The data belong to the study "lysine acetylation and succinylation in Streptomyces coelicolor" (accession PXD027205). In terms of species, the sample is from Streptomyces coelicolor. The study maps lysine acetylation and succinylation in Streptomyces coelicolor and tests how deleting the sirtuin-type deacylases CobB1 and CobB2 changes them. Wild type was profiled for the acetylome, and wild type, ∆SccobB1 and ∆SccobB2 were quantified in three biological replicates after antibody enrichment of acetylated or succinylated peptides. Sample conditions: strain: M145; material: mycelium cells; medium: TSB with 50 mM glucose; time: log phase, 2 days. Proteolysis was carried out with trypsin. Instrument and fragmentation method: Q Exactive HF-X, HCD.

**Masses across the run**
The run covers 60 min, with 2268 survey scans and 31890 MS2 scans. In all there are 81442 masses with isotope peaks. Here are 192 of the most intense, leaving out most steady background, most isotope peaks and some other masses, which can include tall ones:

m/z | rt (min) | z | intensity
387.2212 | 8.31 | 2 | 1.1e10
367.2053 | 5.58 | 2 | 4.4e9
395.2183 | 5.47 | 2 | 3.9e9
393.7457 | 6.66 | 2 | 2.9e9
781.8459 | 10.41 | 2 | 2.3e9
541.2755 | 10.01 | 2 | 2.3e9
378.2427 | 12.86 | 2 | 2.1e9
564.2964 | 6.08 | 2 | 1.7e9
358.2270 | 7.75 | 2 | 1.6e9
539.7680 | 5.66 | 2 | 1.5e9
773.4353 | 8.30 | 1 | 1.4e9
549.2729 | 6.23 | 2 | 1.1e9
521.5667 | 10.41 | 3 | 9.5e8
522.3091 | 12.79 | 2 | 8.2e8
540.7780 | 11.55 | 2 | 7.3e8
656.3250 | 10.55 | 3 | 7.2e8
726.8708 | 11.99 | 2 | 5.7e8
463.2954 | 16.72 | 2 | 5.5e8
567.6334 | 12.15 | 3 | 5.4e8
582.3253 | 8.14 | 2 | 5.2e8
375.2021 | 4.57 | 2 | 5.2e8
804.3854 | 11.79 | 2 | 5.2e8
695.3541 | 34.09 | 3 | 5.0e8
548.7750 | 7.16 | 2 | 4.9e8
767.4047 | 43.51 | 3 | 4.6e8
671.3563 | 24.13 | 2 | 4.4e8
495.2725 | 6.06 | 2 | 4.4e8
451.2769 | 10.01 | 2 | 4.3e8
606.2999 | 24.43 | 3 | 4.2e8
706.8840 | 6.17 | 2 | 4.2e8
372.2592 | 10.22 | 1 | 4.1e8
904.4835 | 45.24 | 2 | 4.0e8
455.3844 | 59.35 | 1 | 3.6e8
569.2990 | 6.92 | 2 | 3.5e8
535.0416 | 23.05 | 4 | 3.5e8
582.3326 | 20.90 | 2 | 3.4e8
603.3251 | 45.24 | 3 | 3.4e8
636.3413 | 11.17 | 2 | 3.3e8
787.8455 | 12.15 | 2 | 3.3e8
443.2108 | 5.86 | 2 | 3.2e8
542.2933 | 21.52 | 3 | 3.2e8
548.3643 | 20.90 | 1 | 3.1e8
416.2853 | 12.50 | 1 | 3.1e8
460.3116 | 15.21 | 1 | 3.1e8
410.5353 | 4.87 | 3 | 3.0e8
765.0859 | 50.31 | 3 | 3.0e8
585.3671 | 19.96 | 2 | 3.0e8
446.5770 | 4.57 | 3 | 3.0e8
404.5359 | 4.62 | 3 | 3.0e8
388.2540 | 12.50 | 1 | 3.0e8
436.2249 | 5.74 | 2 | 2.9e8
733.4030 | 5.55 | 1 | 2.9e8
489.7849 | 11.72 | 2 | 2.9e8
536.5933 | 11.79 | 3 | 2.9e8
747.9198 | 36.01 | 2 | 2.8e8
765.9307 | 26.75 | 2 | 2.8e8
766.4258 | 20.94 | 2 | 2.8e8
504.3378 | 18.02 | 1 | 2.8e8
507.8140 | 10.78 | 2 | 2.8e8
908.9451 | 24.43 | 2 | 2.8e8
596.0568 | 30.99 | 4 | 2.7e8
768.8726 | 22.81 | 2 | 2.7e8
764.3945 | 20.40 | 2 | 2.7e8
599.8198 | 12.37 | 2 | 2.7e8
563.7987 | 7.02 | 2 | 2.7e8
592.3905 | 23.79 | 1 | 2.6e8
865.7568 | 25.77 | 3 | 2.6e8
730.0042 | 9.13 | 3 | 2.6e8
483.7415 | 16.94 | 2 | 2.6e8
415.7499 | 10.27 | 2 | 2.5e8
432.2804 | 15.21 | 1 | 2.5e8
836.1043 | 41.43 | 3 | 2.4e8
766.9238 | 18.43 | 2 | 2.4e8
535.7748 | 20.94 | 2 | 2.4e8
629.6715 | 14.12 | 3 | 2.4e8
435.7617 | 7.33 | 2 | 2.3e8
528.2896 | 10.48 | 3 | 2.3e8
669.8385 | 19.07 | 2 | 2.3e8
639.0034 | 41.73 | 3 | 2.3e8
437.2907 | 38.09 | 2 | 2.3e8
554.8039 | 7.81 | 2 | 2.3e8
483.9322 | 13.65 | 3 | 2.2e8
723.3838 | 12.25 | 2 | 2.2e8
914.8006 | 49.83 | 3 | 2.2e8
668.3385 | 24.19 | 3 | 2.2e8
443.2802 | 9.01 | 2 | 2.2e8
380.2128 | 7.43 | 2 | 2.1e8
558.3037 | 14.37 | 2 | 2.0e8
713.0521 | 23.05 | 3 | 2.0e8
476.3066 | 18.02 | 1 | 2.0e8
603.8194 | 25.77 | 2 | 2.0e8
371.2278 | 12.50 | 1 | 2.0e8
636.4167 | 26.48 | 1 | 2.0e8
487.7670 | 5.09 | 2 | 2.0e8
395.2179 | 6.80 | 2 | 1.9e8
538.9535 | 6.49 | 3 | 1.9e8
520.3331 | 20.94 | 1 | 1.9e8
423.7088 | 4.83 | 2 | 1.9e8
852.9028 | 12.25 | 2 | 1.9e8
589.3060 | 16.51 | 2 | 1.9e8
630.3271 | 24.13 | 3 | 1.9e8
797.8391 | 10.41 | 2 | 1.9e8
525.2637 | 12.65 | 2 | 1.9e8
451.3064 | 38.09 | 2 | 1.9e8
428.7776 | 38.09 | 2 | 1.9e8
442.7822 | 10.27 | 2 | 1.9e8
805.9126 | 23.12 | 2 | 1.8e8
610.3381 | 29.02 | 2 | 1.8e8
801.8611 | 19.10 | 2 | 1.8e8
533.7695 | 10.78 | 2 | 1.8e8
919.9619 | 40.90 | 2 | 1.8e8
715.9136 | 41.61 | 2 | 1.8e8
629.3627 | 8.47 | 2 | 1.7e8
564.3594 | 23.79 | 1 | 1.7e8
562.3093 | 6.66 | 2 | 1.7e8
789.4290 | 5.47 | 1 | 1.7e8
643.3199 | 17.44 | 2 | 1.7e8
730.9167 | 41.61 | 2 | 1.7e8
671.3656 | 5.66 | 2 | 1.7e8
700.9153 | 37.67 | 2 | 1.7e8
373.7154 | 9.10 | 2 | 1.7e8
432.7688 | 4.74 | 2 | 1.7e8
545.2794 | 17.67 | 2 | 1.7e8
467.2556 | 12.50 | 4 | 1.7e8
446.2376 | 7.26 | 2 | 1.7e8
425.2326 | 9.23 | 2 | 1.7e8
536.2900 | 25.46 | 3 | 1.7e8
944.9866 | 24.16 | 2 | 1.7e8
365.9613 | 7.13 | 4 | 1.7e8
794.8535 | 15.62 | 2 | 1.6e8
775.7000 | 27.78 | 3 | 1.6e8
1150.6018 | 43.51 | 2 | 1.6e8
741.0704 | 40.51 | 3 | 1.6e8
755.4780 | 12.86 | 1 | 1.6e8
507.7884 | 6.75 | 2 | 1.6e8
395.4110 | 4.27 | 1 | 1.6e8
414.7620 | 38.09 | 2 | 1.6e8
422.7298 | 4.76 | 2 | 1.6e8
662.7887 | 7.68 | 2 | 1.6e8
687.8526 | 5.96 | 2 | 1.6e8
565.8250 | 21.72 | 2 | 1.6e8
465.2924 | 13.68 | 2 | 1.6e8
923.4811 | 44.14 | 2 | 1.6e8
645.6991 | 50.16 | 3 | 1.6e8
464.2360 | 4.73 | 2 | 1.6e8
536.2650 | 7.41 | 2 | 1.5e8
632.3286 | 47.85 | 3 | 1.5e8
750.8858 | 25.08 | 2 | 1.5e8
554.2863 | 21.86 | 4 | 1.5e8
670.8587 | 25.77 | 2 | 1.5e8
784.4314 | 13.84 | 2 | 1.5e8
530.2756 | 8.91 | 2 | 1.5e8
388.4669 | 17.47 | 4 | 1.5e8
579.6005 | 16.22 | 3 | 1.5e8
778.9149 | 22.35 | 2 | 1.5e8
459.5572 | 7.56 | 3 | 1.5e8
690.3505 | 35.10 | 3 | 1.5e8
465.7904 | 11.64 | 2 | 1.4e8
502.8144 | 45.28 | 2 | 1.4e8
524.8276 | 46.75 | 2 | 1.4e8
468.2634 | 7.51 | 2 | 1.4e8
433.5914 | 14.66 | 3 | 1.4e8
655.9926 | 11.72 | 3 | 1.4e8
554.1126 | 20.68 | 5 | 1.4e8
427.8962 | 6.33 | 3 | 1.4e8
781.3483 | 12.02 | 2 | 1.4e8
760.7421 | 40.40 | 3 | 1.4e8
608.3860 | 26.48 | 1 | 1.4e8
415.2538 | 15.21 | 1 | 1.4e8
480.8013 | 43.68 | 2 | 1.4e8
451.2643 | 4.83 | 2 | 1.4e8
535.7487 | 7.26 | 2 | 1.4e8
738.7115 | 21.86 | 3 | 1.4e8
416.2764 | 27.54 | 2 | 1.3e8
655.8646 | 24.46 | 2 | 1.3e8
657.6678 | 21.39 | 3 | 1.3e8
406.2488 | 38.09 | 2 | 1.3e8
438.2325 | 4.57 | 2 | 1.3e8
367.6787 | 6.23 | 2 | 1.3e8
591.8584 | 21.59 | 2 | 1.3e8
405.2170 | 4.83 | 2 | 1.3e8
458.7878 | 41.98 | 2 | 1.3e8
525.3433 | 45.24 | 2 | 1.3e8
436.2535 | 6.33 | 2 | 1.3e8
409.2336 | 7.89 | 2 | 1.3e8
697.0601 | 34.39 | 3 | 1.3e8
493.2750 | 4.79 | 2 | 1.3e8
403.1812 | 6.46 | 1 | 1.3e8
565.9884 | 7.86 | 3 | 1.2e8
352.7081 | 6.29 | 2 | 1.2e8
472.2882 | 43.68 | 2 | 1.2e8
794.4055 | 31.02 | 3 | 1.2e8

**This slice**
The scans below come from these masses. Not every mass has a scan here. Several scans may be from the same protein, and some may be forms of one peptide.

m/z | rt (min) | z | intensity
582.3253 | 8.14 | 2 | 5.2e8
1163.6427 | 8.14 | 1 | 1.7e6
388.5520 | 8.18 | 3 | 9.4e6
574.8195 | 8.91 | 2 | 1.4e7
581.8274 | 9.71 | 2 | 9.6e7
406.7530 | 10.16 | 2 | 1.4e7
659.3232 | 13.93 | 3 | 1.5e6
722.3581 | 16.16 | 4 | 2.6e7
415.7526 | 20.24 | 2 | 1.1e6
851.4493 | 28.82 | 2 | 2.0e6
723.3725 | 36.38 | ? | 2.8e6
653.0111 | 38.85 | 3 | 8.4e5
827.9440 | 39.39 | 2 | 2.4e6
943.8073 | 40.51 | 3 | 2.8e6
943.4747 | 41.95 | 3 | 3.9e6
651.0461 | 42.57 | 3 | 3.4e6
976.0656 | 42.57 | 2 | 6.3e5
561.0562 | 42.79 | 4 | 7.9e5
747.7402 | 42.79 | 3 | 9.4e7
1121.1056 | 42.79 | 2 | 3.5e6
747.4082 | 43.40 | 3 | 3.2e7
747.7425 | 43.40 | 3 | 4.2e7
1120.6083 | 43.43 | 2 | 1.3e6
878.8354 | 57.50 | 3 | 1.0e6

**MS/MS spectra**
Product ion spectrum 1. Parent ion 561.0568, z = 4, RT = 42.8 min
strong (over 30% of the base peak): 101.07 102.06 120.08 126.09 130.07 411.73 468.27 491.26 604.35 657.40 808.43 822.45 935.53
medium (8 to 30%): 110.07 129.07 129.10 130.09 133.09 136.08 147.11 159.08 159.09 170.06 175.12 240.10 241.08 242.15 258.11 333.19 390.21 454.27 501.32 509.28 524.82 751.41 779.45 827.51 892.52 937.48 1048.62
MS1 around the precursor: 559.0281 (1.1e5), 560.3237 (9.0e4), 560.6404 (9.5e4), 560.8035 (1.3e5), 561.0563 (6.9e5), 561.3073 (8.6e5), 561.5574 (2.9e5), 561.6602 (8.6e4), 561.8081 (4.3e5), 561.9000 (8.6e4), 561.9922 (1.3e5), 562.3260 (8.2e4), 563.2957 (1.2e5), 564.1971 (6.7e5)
Matches: {"IK[+43.0058]SHIAEILQQEGFITGWK": "70%", "[+43.0058]-IKSHIAEILQQEGFITGWK": "15%"}
From: Small ribosomal subunit protein uS8 (rpsH, P49399)
Annotation, assuming the first: 147.11: y1 | 333.19: y2 | 390.21: y3 | 491.26: y4 | 604.35: y5 | 751.41: y6 | 808.43: y7 | 937.48: y8 | 509.28: b4 | 822.45: b7 | 411.73: b7^2+ | 935.53: b8 | 468.27: b8^2+ | 1048.62: b9 | 129.10: y1-H2O | 130.09: y1-NH3 | 159.08: int. TG | 240.10: int. QE-H2O | 242.15: int. LQ | 258.11: int. QE | 101.07: Imm-Q | 102.06: Imm-E | 110.07: Imm-H | 120.08: Imm-F | 159.09: Imm-W

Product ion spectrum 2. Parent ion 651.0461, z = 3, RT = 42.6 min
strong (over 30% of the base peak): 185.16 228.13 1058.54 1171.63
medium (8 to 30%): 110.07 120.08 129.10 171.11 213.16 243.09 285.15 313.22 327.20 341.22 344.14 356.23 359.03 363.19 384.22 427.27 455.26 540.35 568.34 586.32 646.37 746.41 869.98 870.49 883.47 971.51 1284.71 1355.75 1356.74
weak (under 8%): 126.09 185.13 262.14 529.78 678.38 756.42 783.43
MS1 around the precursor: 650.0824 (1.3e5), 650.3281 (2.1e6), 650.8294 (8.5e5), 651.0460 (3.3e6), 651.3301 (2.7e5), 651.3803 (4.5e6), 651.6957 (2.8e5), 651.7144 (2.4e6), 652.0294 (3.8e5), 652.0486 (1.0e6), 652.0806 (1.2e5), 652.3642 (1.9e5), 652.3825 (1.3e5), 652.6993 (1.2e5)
Matches: {"VLGGLGVAIISTSHGLLTDK": "99%"}
From: Small ribosomal subunit protein uS8 (rpsH, P49399)
Annotation: 262.14: y2 | 363.19: y3 | 646.37: y6 | 783.43: y7 | 971.51: y9 | 1058.54: y10 | 529.78: y10^2+ | 1171.63: y11 | 586.32: y11^2+ | 1284.71: y12 | 1355.75: y13 | 678.38: y13^2+ | 756.42: y15^2+ | 869.98: y18^2+ | 213.16: b2 | 327.20: b4 | 129.10: y1-H2O | 185.16: a2 | 171.11: int. LG | 185.13: int. AI | 228.13: int. LGG | 285.15: int. GGLG | 341.22: int. LGGL | 110.07: Imm-H | 870.49: y18^2+ iso1

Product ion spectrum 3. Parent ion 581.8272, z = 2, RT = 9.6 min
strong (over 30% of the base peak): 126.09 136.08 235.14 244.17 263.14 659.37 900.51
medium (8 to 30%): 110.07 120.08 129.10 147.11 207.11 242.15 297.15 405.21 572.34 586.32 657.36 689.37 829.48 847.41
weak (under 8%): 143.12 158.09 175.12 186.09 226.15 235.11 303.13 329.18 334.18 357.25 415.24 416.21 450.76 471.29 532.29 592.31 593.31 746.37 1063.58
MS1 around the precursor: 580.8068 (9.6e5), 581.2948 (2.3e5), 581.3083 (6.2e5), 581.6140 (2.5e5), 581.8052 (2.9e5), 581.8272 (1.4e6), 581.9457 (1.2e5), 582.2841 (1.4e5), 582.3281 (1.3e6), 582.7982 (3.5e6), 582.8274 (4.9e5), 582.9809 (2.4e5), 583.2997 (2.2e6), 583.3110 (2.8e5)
Matches: {"VYAK[+42.0106]STNLPK": "99%"}
From: Small ribosomal subunit protein uS8 (rpsH, P49399)
Annotation: 147.11: y1 | 244.17: y2 | 357.25: y3 | 471.29: y4 | 572.34: y5 | 659.37: y6 | 829.48: y7 | 415.24: y7^2+ | 900.51: y8 | 450.76: y8^2+ | 1063.58: y9 | 532.29: y9^2+ | 263.14: b2 | 334.18: b3 | 129.10: y1-H2O | 226.15: y2-H2O | 235.14: a2 | 207.11: int. YA-CO | 235.11: int. YA | 242.15: int. AK[+42.0106] | 303.13: int. STN | 329.18: int. AK[+42.0106]S | 405.21: int. YAK[+42.0106] | 416.21: int. STNL | 126.09: Imm-K(ac)-NH3 | 136.08: Imm-Y | 143.12: Imm-K(ac)

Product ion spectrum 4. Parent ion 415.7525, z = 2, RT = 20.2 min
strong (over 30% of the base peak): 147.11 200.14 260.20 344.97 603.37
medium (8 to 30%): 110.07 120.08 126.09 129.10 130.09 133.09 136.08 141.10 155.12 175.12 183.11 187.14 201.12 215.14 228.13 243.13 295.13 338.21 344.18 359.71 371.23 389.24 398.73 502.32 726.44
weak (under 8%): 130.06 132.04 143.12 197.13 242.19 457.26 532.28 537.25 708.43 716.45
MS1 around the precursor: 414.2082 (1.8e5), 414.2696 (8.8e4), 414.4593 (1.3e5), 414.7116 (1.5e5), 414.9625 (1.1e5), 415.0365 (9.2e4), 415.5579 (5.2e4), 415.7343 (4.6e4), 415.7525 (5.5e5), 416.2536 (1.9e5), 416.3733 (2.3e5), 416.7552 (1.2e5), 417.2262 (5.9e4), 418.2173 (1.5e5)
Matches: {"NLTLELK": "98%"}
From: Small ribosomal subunit protein uS8 (rpsH, P49399)
Annotation: 147.11: y1 | 260.20: y2 | 389.24: y3 | 502.32: y4 | 603.37: y5 | 716.45: y6 | 228.13: b2 | 129.10: y1-H2O | 130.09: y1-NH3 | 242.19: y2-H2O | 371.23: y3-H2O | 200.14: a2 | 187.14: int. LT-CO | 197.13: int. LT-H2O | 215.14: int. LT | 243.13: int. LE | 344.18: int. TLE | 457.26: int. LTLE

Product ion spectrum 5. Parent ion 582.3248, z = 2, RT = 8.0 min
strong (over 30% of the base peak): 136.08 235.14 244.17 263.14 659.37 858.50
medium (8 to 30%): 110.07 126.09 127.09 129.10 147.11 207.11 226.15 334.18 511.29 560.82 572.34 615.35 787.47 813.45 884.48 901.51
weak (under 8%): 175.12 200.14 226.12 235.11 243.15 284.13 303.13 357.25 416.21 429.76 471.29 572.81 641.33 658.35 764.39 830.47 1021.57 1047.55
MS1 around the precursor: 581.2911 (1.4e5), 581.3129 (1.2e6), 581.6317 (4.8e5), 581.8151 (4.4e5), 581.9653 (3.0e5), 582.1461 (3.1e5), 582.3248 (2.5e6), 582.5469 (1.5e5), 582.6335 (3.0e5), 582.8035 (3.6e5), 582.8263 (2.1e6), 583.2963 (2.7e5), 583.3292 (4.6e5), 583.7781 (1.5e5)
Compared with scan 3, the neutral mass is about 1.00 Da heavier. Shared peaks include scan 3's b2, b3, y1, y2, y3, y4, y5 and y6. Shifted by that mass: that scan's y7 to 830.47, y8 to 901.51.
Matches: {"VYAK[+43.0058]STNLPK": "90%"}
From: Small ribosomal subunit protein uS8 (rpsH, P49399)
Annotation: 147.11: y1 | 244.17: y2 | 357.25: y3 | 471.29: y4 | 572.34: y5 | 659.37: y6 | 830.47: y7 | 901.51: y8 | 263.14: b2 | 334.18: b3 | 129.10: y1-H2O | 226.15: y2-H2O | 813.45: y7-NH3 | 884.48: y8-NH3 | 1047.55: y9-NH3 | 235.14: a2 | 207.11: int. YA-CO | 235.11: int. YA | 243.15: int. AK[+43.0058] | 303.13: int. STN | 416.21: int. STNL | 136.08: Imm-Y

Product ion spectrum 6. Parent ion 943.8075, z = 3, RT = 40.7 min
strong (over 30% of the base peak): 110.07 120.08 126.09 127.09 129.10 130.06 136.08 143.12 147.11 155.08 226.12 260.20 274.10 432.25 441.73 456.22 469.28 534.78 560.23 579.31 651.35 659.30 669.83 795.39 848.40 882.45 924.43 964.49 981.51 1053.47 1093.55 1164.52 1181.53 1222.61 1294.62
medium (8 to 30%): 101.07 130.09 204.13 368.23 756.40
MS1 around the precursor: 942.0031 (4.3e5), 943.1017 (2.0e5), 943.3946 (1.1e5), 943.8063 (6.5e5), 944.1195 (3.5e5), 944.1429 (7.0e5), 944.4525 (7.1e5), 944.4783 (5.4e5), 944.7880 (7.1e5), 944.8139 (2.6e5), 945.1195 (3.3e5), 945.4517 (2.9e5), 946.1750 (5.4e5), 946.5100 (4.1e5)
Matches: {"SHIAEILQQEGFITGWK[+42.0106]TEDAEVGK picked at isotope +1": "55%", "other": "45%"}
From: Small ribosomal subunit protein uS8 (rpsH, P49399), if the peptide is right
Annotation: 147.11: y1 | 204.13: y2 | 432.25: y4 | 848.40: y8 | 651.35: b6 | 129.10: y1-H2O | 130.09: y1-NH3 | 101.07: Imm-Q | 110.07: Imm-H | 120.08: Imm-F | 126.09: Imm-K(ac)-NH3 | 143.12: Imm-K(ac)

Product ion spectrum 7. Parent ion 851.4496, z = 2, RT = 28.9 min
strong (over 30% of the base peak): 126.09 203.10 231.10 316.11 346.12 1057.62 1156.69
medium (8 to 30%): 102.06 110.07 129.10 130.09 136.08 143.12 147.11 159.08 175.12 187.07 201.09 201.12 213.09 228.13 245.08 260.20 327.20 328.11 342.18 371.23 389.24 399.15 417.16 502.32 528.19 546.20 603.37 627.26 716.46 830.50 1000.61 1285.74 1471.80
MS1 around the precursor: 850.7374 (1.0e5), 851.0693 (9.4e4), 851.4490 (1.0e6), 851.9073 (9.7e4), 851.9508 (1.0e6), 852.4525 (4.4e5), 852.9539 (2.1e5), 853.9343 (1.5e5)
Relative to scan 4, the neutral mass is about 871.39 Da heavier. Shared peaks include that scan's y1, y2, y3, y4, y5 and y6.
Matches: {"TEDAEVGK[+42.0106]NLTLELK": "99%"}
From: Small ribosomal subunit protein uS8 (rpsH, P49399)
Annotation: 147.11: y1 | 260.20: y2 | 389.24: y3 | 502.32: y4 | 603.37: y5 | 716.46: y6 | 830.50: y7 | 1000.61: y8 | 1057.62: y9 | 1156.69: y10 | 1285.74: y11 | 1471.80: y13 | 231.10: b2 | 346.12: b3 | 417.16: b4 | 546.20: b5 | 129.10: y1-H2O | 130.09: y1-NH3 | 371.23: y3-H2O | 213.09: b2-H2O | 328.11: b3-H2O | 399.15: b4-H2O | 528.19: b5-H2O | 627.26: b6-H2O | 203.10: a2 | 159.08: int. DA-CO | 187.07: int. DA | 201.09: int. AE | 228.13: int. GK[+42.0106] | 245.08: int. ED | 316.11: int. EDA | 327.20: int. VGK[+42.0106] | 342.18: int. GK[+42.0106]N | 102.06: Imm-E | 126.09: Imm-K(ac)-NH3 | 143.12: Imm-K(ac)

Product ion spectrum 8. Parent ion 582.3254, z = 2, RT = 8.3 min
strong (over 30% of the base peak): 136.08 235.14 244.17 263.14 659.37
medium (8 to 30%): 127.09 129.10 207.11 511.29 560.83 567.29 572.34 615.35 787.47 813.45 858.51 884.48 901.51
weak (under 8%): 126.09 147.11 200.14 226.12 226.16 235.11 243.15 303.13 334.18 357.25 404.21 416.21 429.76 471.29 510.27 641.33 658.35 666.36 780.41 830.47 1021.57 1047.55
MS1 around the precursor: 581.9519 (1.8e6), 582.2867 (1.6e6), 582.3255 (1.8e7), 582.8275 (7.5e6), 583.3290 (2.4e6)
Same precursor as scan 5 and at about the same time. Shared peaks include scan 5's y1, y2, y3, y4, y5, y6, y7 and y8.
Matches: {"VYAK[+43.0058]STNLPK": "90%"}
From: Small ribosomal subunit protein uS8 (rpsH, P49399)
Annotation: 147.11: y1 | 244.17: y2 | 357.25: y3 | 471.29: y4 | 572.34: y5 | 659.37: y6 | 830.47: y7 | 901.51: y8 | 263.14: b2 | 334.18: b3 | 129.10: y1-H2O | 226.16: y2-H2O | 813.45: y7-NH3 | 884.48: y8-NH3 | 1047.55: y9-NH3 | 235.14: a2 | 207.11: int. YA-CO | 235.11: int. YA | 243.15: int. AK[+43.0058] | 303.13: int. STN | 416.21: int. STNL | 136.08: Imm-Y

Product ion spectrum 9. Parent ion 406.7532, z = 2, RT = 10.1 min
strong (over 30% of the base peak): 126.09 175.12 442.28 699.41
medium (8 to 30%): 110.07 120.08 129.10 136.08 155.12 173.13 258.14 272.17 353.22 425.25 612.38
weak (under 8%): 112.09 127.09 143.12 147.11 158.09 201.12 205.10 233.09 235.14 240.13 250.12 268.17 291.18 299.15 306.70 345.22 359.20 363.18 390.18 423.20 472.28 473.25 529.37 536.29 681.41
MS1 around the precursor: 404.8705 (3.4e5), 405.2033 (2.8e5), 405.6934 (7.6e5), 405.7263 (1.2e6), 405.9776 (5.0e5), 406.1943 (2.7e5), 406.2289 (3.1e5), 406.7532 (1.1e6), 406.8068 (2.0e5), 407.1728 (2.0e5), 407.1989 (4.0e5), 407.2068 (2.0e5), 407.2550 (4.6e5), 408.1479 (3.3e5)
Matches: {"ISK[+42.0106]PGLR": "95%"}
From: Small ribosomal subunit protein uS8 (rpsH, P49399)
Annotation: 175.12: y1 | 345.22: y3 | 442.28: y4 | 612.38: y5 | 306.70: y5^2+ | 699.41: y6 | 201.12: b2 | 158.09: y1-NH3 | 425.25: y4-NH3 | 681.41: y6-H2O | 353.22: b3-H2O | 173.13: a2 | 240.13: int. SK[+42.0106]-H2O | 258.14: int. SK[+42.0106] | 268.17: int. K[+42.0106]P | 112.09: Imm-R-NH3 | 126.09: Imm-K(ac)-NH3 | 143.12: Imm-K(ac)

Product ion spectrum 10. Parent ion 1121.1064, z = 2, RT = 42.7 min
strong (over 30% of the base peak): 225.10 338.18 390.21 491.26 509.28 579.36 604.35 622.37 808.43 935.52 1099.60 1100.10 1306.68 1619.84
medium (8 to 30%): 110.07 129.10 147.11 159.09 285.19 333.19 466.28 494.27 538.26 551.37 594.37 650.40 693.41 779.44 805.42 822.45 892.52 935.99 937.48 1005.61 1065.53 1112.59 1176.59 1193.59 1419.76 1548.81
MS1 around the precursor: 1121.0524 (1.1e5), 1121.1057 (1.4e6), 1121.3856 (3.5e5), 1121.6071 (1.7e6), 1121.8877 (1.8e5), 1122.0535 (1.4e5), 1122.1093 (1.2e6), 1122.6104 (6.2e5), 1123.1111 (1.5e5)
Matches: {"IK[+43.0058]SHIAEILQQEGFITGWK": "90%"}
From: Small ribosomal subunit protein uS8 (rpsH, P49399)
Annotation: 147.11: y1 | 333.19: y2 | 390.21: y3 | 491.26: y4 | 604.35: y5 | 808.43: y7 | 937.48: y8 | 1065.53: y9 | 1193.59: y10 | 1306.68: y11 | 1419.76: y12 | 1548.81: y13 | 1619.84: y14 | 285.19: b2 | 509.28: b4 | 622.37: b5 | 693.41: b6 | 822.45: b7 | 129.10: y1-H2O | 805.42: b7-NH3 | 594.37: a5 | 1112.59: p-NH3^2+ | 225.10: int. SH | 338.18: int. SHI | 110.07: Imm-H | 159.09: Imm-W

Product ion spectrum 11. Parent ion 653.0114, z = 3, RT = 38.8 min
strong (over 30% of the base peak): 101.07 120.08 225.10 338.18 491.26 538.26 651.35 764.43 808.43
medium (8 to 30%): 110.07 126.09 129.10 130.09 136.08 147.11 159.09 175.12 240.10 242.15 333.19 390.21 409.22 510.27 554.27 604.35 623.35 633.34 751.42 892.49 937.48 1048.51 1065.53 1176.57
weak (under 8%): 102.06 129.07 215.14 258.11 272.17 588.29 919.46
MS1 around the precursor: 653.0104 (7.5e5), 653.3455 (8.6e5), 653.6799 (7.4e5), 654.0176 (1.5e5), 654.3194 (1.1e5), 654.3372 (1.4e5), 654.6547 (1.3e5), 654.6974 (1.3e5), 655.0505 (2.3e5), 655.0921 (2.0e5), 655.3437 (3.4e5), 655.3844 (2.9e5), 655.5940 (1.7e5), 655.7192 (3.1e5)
Relative to scan 10, the neutral mass is about 284.19 Da lighter. The peaks in common include that scan's y1, y2, y3, y4, y5, y7, y8 and y9. Shifted by that mass: that scan's b4 to 225.10 (b2 here), b5 to 338.18 (b3 here), b6 to 409.22 (b4 here), b7 to 538.26 (b5 here).
Matches: {"SHIAEILQQEGFITGWK": "99%"}
From: Small ribosomal subunit protein uS8 (rpsH, P49399)
Annotation: 147.11: y1 | 333.19: y2 | 390.21: y3 | 491.26: y4 | 604.35: y5 | 808.43: y7 | 937.48: y8 | 1065.53: y9 | 225.10: b2 | 338.18: b3 | 409.22: b4 | 538.26: b5 | 651.35: b6 | 764.43: b7 | 892.49: b8 | 129.10: y1-H2O | 130.09: y1-NH3 | 919.46: y8-H2O | 1048.51: y9-NH3 | 1176.57: y10-NH3 | 588.29: y10-H2O^2+ | 633.34: b6-H2O | 510.27: a5 | 623.35: a6 | 215.14: int. IT | 240.10: int. QE-H2O | 242.15: int. LQ | 258.11: int. QE | 101.07: Imm-Q | 102.06: Imm-E | 110.07: Imm-H | 120.08: Imm-F | 159.09: Imm-W

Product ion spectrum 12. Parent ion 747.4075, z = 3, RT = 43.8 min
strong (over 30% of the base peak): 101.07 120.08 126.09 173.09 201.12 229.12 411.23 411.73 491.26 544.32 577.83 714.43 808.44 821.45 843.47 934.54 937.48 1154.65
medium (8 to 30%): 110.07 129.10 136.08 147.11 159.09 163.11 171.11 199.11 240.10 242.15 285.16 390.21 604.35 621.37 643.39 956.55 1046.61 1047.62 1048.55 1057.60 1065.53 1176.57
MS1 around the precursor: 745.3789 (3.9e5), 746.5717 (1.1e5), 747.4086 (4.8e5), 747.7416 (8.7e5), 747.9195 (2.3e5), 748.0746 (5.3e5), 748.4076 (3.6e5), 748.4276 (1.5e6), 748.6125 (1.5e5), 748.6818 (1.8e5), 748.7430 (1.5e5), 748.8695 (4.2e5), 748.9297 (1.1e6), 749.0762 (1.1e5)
Relative to scan 10, the neutral mass is about 1.00 Da lighter. Recurring here: scan 10's y1, y3, y4, y5, y7, y8 and y9. Shifted by that mass: that scan's b5 to 621.37, b7 to 821.45.
Matches: {"IK[+42.0106]SHIAEILQQEGFITGWK": "99%"}
From: Small ribosomal subunit protein uS8 (rpsH, P49399)
Annotation: 147.11: y1 | 390.21: y3 | 491.26: y4 | 604.35: y5 | 808.44: y7 | 937.48: y8 | 1065.53: y9 | 621.37: b5 | 821.45: b7 | 411.23: b7^2+ | 934.54: b8 | 1047.62: b9 | 129.10: y1-H2O | 1176.57: y10-NH3 | 242.15: int. LQ | 101.07: Imm-Q | 110.07: Imm-H | 120.08: Imm-F | 126.09: Imm-K(ac)-NH3 | 159.09: Imm-W | 411.73: b7^2+ iso1

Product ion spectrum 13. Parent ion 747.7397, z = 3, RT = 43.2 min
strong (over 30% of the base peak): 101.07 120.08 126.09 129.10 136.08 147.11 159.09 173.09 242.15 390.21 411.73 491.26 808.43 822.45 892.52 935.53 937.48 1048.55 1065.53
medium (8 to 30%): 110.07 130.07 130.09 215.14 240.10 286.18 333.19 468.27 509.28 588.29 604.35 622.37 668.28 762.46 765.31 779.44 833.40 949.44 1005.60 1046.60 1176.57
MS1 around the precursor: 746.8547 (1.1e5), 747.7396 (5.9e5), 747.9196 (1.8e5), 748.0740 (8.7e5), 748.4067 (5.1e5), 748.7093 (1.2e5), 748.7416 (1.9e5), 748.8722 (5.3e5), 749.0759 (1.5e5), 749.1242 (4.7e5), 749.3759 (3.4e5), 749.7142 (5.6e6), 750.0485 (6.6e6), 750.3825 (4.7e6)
Same neutral mass as scan 10, at another charge and at about the same time. Recurring here: that scan's y1, y2, y3, y4, y5, y7, y8 and y9.
Matches: {"IK[+43.0058]SHIAEILQQEGFITGWK": "80%", "[+43.0058]-IKSHIAEILQQEGFITGWK": "10%"}
From: Small ribosomal subunit protein uS8 (rpsH, P49399)
Annotation, assuming the first: 147.11: y1 | 333.19: y2 | 390.21: y3 | 491.26: y4 | 604.35: y5 | 808.43: y7 | 937.48: y8 | 1065.53: y9 | 509.28: b4 | 622.37: b5 | 822.45: b7 | 411.73: b7^2+ | 935.53: b8 | 468.27: b8^2+ | 129.10: y1-H2O | 130.09: y1-NH3 | 1176.57: y10-NH3 | 588.29: y10-H2O^2+ | 215.14: int. IT | 242.15: int. LQ | 101.07: Imm-Q | 110.07: Imm-H | 120.08: Imm-F | 159.09: Imm-W

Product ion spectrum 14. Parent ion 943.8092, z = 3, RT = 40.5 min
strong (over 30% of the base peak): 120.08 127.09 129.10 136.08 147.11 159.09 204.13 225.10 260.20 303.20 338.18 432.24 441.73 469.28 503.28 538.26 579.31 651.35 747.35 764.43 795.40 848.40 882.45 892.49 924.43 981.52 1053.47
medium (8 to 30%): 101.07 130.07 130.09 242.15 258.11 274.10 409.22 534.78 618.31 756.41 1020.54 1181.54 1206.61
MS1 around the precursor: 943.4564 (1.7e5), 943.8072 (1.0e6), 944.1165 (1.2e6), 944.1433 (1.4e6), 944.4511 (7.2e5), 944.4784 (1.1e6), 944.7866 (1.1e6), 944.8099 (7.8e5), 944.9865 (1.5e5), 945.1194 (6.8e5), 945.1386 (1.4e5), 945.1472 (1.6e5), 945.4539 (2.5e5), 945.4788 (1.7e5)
Against scan 11, the neutral mass is about 872.39 Da heavier. Shared peaks include scan 11's b2, b3, b4, b5, b6, b7, b8 and y1.
Matches: {"SHIAEILQQEGFITGWK[+43.0058]TEDAEVGK": "85%", "other": "15%"}
From: Small ribosomal subunit protein uS8 (rpsH, P49399)
Annotation: 147.11: y1 | 204.13: y2 | 303.20: y3 | 432.24: y4 | 503.28: y5 | 618.31: y6 | 747.35: y7 | 848.40: y8 | 225.10: b2 | 338.18: b3 | 409.22: b4 | 538.26: b5 | 651.35: b6 | 764.43: b7 | 892.49: b8 | 1020.54: b9 | 1206.61: b11 | 129.10: y1-H2O | 130.09: y1-NH3 | 242.15: int. LQ | 258.11: int. QE | 101.07: Imm-Q | 120.08: Imm-F | 159.09: Imm-W

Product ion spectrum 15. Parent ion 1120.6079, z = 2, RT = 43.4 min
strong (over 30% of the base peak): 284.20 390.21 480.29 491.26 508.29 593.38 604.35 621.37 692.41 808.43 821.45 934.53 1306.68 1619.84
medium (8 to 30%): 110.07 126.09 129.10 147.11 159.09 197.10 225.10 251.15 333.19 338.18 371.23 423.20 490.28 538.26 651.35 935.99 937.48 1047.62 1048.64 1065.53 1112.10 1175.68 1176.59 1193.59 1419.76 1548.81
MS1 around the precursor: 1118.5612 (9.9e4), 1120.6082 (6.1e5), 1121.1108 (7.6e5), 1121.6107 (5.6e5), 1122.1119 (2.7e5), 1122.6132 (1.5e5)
The same neutral mass as scan 12, in a different charge state and at about the same time. Shared peaks include that scan's b9, y1, y3, y4, y5, y7, y8 and y9.
Matches: {"IK[+42.0106]SHIAEILQQEGFITGWK": "99%"}
From: Small ribosomal subunit protein uS8 (rpsH, P49399)
Annotation: 147.11: y1 | 333.19: y2 | 390.21: y3 | 491.26: y4 | 604.35: y5 | 808.43: y7 | 937.48: y8 | 1065.53: y9 | 1193.59: y10 | 1306.68: y11 | 1419.76: y12 | 1548.81: y13 | 1619.84: y14 | 284.20: b2 | 371.23: b3 | 508.29: b4 | 621.37: b5 | 692.41: b6 | 821.45: b7 | 934.53: b8 | 1047.62: b9 | 1175.68: b10 | 129.10: y1-H2O | 490.28: b4-H2O | 480.29: a4 | 593.38: a5 | 197.10: int. SH-CO | 225.10: int. SH | 251.15: int. HI | 338.18: int. SHI | 110.07: Imm-H | 126.09: Imm-K(ac)-NH3 | 159.09: Imm-W

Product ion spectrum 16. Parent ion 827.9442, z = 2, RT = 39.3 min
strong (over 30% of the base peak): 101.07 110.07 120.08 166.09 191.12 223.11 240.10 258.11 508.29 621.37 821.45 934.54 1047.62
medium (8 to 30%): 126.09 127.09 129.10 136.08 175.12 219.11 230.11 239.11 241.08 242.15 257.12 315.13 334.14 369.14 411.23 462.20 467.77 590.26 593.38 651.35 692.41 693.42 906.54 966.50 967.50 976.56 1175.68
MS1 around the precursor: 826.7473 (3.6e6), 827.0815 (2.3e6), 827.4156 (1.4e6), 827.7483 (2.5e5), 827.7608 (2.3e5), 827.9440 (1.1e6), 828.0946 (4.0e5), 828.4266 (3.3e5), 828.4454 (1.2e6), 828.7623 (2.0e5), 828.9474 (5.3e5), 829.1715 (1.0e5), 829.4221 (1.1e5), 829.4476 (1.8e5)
Relative to scan 12, this peptide measures about 585.33 Da lighter. Recurring here: scan 12's b5, b7, b7^2+, b8 and b9. Shifted by that mass: scan 12's y7 to 223.11 (y2 here).
Matches: {"IK[+42.0106]SHIAEILQQEGF": "99%"}
From: Small ribosomal subunit protein uS8 (rpsH, P49399)
Annotation: 166.09: y1 | 223.11: y2 | 508.29: b4 | 621.37: b5 | 692.41: b6 | 821.45: b7 | 411.23: b7^2+ | 934.54: b8 | 467.77: b8^2+ | 1047.62: b9 | 1175.68: b10 | 334.14: y3-H2O | 462.20: y4-H2O | 590.26: y5-H2O | 593.38: a5 | 906.54: a8 | 230.11: int. QE-CO | 240.10: int. QE-H2O | 242.15: int. LQ | 257.12: int. QQ | 258.11: int. QE | 315.13: int. QEG | 101.07: Imm-Q | 110.07: Imm-H | 120.08: Imm-F | 126.09: Imm-K(ac)-NH3

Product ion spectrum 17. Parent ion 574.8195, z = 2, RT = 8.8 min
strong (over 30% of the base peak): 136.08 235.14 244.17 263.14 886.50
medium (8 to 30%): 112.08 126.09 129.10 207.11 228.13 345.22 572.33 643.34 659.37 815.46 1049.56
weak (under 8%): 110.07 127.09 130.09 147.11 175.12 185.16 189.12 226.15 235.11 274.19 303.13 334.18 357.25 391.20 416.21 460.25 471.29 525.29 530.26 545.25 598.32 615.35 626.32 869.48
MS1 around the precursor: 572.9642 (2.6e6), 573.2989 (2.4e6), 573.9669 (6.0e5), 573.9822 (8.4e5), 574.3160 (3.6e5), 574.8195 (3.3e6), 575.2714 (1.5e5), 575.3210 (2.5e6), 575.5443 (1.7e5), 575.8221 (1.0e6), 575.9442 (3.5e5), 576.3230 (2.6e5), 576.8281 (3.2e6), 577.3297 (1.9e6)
Against scan 3, the neutral mass is about 14.02 Da lighter. Recurring here: that scan's b2, b3, y1, y2, y3, y4 and y6. Shifted by that mass, divided by the ion's charge: scan 3's y7 to 815.46, y8 to 886.50, y9 to 1049.56, y9^2+ to 525.29.
Matches: {"VYAK[+27.9949]STNLPK": "90%"}
From: Small ribosomal subunit protein uS8 (rpsH, P49399)
Annotation: 147.11: y1 | 244.17: y2 | 357.25: y3 | 471.29: y4 | 659.37: y6 | 815.46: y7 | 886.50: y8 | 1049.56: y9 | 525.29: y9^2+ | 263.14: b2 | 334.18: b3 | 129.10: y1-H2O | 130.09: y1-NH3 | 226.15: y2-H2O | 869.48: y8-NH3 | 235.14: a2 | 207.11: int. YA-CO | 228.13: int. AK[+27.9949] | 235.11: int. YA | 303.13: int. STN | 391.20: int. YAK[+27.9949] | 416.21: int. AK[+27.9949]ST | 136.08: Imm-Y

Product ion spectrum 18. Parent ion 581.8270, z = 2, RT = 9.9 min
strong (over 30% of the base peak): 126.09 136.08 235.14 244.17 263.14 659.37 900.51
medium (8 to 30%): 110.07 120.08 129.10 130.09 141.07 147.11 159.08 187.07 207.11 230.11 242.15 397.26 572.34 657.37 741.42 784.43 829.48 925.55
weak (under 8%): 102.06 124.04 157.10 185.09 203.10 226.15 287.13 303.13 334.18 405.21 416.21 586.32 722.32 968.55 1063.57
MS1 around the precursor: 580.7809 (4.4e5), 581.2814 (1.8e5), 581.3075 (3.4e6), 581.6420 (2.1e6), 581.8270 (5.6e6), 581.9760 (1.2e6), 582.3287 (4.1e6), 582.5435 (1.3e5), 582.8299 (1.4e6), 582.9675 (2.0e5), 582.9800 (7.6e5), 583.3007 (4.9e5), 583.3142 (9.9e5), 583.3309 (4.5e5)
The same precursor as scan 3 and at about the same time. Shared peaks include scan 3's b3, y1, y2, y5, y6, y7, y8 and y9.
Matches: {"VYAK[+42.0106]STNLPK": "99%"}
From: Small ribosomal subunit protein uS8 (rpsH, P49399)
Annotation: 147.11: y1 | 244.17: y2 | 572.34: y5 | 659.37: y6 | 829.48: y7 | 900.51: y8 | 1063.57: y9 | 263.14: b2 | 334.18: b3 | 129.10: y1-H2O | 130.09: y1-NH3 | 226.15: y2-H2O | 235.14: a2 | 242.15: int. AK[+42.0106] | 303.13: int. STN | 405.21: int. YAK[+42.0106] | 416.21: int. STNL | 126.09: Imm-K(ac)-NH3 | 136.08: Imm-Y

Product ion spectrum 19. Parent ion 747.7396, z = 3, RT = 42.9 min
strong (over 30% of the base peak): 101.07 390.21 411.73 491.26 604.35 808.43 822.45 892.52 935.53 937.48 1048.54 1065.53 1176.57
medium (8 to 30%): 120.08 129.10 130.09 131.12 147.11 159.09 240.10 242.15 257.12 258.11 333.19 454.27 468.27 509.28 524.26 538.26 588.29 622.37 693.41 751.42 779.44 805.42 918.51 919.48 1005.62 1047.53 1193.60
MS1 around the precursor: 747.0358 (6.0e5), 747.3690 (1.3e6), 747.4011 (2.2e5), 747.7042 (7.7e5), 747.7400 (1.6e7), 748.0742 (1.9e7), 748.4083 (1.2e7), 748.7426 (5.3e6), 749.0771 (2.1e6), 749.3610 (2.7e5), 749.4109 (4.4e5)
The same neutral mass as scan 10, in a different charge state and at about the same time. Recurring here: scan 10's y2, y3, y4, y5, y7, y8, y9 and y10.
Matches: {"IK[+43.0058]SHIAEILQQEGFITGWK": "90%"}
From: Small ribosomal subunit protein uS8 (rpsH, P49399)
Annotation: 147.11: y1 | 333.19: y2 | 390.21: y3 | 491.26: y4 | 604.35: y5 | 751.42: y6 | 808.43: y7 | 937.48: y8 | 1065.53: y9 | 1193.60: y10 | 509.28: b4 | 622.37: b5 | 693.41: b6 | 822.45: b7 | 411.73: b7^2+ | 935.53: b8 | 468.27: b8^2+ | 129.10: y1-H2O | 130.09: y1-NH3 | 1047.53: y9-H2O | 524.26: y9-H2O^2+ | 1176.57: y10-NH3 | 588.29: y10-H2O^2+ | 805.42: b7-NH3 | 918.51: b8-NH3 | 240.10: int. QE-H2O | 242.15: int. LQ | 257.12: int. QQ | 258.11: int. QE | 101.07: Imm-Q | 120.08: Imm-F | 159.09: Imm-W

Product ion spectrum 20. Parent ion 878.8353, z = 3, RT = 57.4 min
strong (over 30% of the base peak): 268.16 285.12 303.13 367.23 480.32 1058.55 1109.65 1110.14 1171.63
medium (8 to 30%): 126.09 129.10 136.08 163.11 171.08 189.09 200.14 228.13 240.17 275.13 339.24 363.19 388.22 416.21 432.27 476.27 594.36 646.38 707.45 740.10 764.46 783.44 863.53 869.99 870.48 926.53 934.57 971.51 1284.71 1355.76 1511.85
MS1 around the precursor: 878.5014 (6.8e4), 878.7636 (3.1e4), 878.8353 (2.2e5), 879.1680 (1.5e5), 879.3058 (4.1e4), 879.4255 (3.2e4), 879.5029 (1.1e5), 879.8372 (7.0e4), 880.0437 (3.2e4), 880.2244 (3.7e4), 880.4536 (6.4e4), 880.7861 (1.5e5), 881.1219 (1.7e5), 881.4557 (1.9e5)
Matches: {"STNLPK[+42.0106]VLGGLGVAIISTSHGLLTDK picked at isotope +1": "99%"}
From: Small ribosomal subunit protein uS8 (rpsH, P49399)
Annotation: 363.19: y3 | 476.27: y4 | 646.38: y6 | 783.44: y7 | 870.48: y8 | 971.51: y9 | 1058.55: y10 | 1171.63: y11 | 1284.71: y12 | 1355.76: y13 | 1511.85: y15 | 869.99: y18^2+ | 926.53: y19^2+ | 1109.65: y22^2+ | 189.09: b2 | 303.13: b3 | 416.21: b4 | 129.10: y1-H2O | 171.08: b2-H2O | 285.12: b3-H2O | 275.13: a3 | 388.22: a4 | 200.14: int. NL-CO | 228.13: int. NL | 240.17: int. PK[+42.0106]-CO | 268.16: int. PK[+42.0106] | 367.23: int. PK[+42.0106]V | 480.32: int. LPK[+42.0106]V | 594.36: int. PK[+42.0106]VLGG | 126.09: Imm-K(ac)-NH3 | 1110.14: y22^2+ iso1

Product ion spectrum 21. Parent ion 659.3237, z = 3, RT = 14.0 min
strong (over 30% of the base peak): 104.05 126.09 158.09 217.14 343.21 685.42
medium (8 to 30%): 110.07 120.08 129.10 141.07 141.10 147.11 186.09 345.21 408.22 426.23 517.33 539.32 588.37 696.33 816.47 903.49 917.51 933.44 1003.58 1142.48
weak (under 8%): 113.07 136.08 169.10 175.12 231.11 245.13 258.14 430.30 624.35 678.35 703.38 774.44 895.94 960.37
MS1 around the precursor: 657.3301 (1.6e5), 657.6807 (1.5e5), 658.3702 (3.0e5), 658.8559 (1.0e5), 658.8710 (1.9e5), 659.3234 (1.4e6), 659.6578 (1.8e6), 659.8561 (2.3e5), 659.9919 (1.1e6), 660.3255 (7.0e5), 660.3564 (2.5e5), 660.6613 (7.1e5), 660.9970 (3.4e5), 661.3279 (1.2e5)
Matches: {"NANSAYHDSVTMPASK[+42.0106]IK": "99%"}
From: Small ribosomal subunit protein uS8 (rpsH, P49399)
Annotation: 147.11: y1 | 430.30: y3 | 517.33: y4 | 588.37: y5 | 685.42: y6 | 343.21: y6^2+ | 816.47: y7 | 917.51: y8 | 678.35: y12^2+ | 895.94: y16^2+ | 186.09: b2 | 960.37: b9 | 129.10: y1-H2O | 1142.48: b11-H2O | 158.09: a2 | 141.10: int. PA-CO | 169.10: int. PA | 258.14: int. SK[+42.0106] | 426.23: int. PASK[+42.0106] | 539.32: int. PASK[+42.0106]I | 104.05: Imm-M | 110.07: Imm-H | 126.09: Imm-K(ac)-NH3 | 136.08: Imm-Y

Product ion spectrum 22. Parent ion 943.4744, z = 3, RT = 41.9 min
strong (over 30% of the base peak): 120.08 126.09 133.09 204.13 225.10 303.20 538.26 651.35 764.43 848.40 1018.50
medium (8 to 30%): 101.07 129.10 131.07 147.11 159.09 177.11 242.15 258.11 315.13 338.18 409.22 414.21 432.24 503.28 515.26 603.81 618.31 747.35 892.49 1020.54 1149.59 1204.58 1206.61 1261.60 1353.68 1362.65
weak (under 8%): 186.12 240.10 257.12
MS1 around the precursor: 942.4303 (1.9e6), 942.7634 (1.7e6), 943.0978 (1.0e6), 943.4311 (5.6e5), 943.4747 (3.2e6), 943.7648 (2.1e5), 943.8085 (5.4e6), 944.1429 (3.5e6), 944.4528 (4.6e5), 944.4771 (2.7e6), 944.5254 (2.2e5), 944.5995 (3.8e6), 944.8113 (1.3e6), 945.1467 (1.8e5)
Against scan 14, the neutral mass is about 1.00 Da lighter. Shared peaks include that scan's y1, y2, y3, y4, y5, y6, y7 and y8.
Matches: {"SHIAEILQQEGFITGWK[+42.0106]TEDAEVGK": "99%"}
From: Small ribosomal subunit protein uS8 (rpsH, P49399)
Annotation: 147.11: y1 | 204.13: y2 | 303.20: y3 | 432.24: y4 | 503.28: y5 | 618.31: y6 | 747.35: y7 | 848.40: y8 | 1018.50: y9 | 1204.58: y10 | 1261.60: y11 | 1362.65: y12 | 225.10: b2 | 338.18: b3 | 409.22: b4 | 538.26: b5 | 651.35: b6 | 764.43: b7 | 892.49: b8 | 1020.54: b9 | 1149.59: b10 | 1206.61: b11 | 603.81: b11^2+ | 1353.68: b12 | 129.10: y1-H2O | 186.12: y2-H2O | 240.10: int. QE-H2O | 242.15: int. LQ | 257.12: int. QQ | 258.11: int. QE | 315.13: int. QEG | 414.21: int. GWK[+42.0106] | 515.26: int. TGWK[+42.0106] | 101.07: Imm-Q | 120.08: Imm-F | 126.09: Imm-K(ac)-NH3 | 159.09: Imm-W

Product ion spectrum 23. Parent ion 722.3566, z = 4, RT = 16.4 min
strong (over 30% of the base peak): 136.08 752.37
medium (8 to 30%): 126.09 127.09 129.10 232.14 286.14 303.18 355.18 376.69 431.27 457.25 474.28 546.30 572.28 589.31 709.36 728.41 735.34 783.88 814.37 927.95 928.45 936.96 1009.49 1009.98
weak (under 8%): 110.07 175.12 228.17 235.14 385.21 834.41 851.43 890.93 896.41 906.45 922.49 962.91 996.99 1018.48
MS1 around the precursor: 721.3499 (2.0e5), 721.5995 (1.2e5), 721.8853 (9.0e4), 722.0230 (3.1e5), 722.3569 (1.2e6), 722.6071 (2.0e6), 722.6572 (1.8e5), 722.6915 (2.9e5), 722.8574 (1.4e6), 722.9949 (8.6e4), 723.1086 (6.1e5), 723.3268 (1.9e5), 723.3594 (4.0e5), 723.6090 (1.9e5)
Matches: not identified

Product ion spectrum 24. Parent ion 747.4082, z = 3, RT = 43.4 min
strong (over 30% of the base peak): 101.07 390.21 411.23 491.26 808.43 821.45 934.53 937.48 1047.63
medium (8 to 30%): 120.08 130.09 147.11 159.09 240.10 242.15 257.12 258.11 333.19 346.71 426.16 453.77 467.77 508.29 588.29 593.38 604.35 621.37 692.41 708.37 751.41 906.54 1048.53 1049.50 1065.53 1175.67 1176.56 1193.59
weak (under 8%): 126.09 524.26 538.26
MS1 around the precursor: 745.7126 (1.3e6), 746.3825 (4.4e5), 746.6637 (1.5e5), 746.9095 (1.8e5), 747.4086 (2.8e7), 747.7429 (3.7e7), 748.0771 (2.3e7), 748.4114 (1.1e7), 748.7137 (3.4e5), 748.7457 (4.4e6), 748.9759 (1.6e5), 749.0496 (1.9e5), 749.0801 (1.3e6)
The same neutral mass as scan 15, in a different charge state and at about the same time. Recurring here: that scan's y2, y3, y4, y5, y7, y8, y9 and y10.
Matches: {"IK[+42.0106]SHIAEILQQEGFITGWK": "99%"}
From: Small ribosomal subunit protein uS8 (rpsH, P49399)
Annotation: 147.11: y1 | 333.19: y2 | 390.21: y3 | 491.26: y4 | 604.35: y5 | 751.41: y6 | 808.43: y7 | 937.48: y8 | 1065.53: y9 | 1193.59: y10 | 508.29: b4 | 621.37: b5 | 692.41: b6 | 346.71: b6^2+ | 821.45: b7 | 411.23: b7^2+ | 934.53: b8 | 467.77: b8^2+ | 1047.63: b9 | 1175.67: b10 | 130.09: y1-NH3 | 1176.56: y10-NH3 | 588.29: y10-H2O^2+ | 593.38: a5 | 906.54: a8 | 240.10: int. QE-H2O | 242.15: int. LQ | 257.12: int. QQ | 258.11: int. QE | 101.07: Imm-Q | 120.08: Imm-F | 126.09: Imm-K(ac)-NH3 | 159.09: Imm-W

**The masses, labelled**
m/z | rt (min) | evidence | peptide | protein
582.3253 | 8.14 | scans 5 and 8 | VYAK[+43.0058]STNLPK | rpsH
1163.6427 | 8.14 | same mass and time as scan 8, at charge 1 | VYAK[+43.0058]STNLPK | rpsH
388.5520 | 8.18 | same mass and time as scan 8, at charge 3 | VYAK[+43.0058]STNLPK | rpsH
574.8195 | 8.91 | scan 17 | VYAK[+27.9949]STNLPK | rpsH
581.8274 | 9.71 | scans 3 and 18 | VYAK[+42.0106]STNLPK | rpsH
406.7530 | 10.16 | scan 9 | ISK[+42.0106]PGLR | rpsH
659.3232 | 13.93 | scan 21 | NANSAYHDSVTMPASK[+42.0106]IK | rpsH
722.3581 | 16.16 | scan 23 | unassigned | -
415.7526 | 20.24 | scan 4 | NLTLELK | rpsH
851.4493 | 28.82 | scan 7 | TEDAEVGK[+42.0106]NLTLELK | rpsH
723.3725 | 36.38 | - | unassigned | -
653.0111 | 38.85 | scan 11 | SHIAEILQQEGFITGWK | rpsH
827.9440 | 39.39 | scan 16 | IK[+42.0106]SHIAEILQQEGF | rpsH
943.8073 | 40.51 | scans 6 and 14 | SHIAEILQQEGFITGWK[+43.0058]TEDAEVGK | rpsH
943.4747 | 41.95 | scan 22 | SHIAEILQQEGFITGWK[+42.0106]TEDAEVGK | rpsH
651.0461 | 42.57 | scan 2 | VLGGLGVAIISTSHGLLTDK | rpsH
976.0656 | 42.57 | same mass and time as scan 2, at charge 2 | VLGGLGVAIISTSHGLLTDK | rpsH
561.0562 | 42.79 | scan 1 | IK[+43.0058]SHIAEILQQEGFITGWK (site uncertain) | rpsH
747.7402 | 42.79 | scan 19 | IK[+43.0058]SHIAEILQQEGFITGWK | rpsH
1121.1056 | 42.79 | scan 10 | IK[+43.0058]SHIAEILQQEGFITGWK | rpsH
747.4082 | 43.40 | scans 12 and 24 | IK[+42.0106]SHIAEILQQEGFITGWK | rpsH
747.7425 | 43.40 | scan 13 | IK[+43.0058]SHIAEILQQEGFITGWK (site uncertain) | rpsH
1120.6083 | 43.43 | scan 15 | IK[+42.0106]SHIAEILQQEGFITGWK | rpsH
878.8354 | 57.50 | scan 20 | STNLPK[+42.0106]VLGGLGVAIISTSHGLLTDK picked at isotope +1 | rpsH

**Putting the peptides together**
- Scans 1, 2, 3, 4, 5, 7, 8, 9, 10, 11, 12, 13, 14, 15, 16, 17, 18, 19, 20, 21, 22 and 24: 11 peptides of Small ribosomal subunit protein uS8 (rpsH, P49399). These scans cover residues 16-65 and 80-116 of its 132 residues. Scan 6 may belong here too.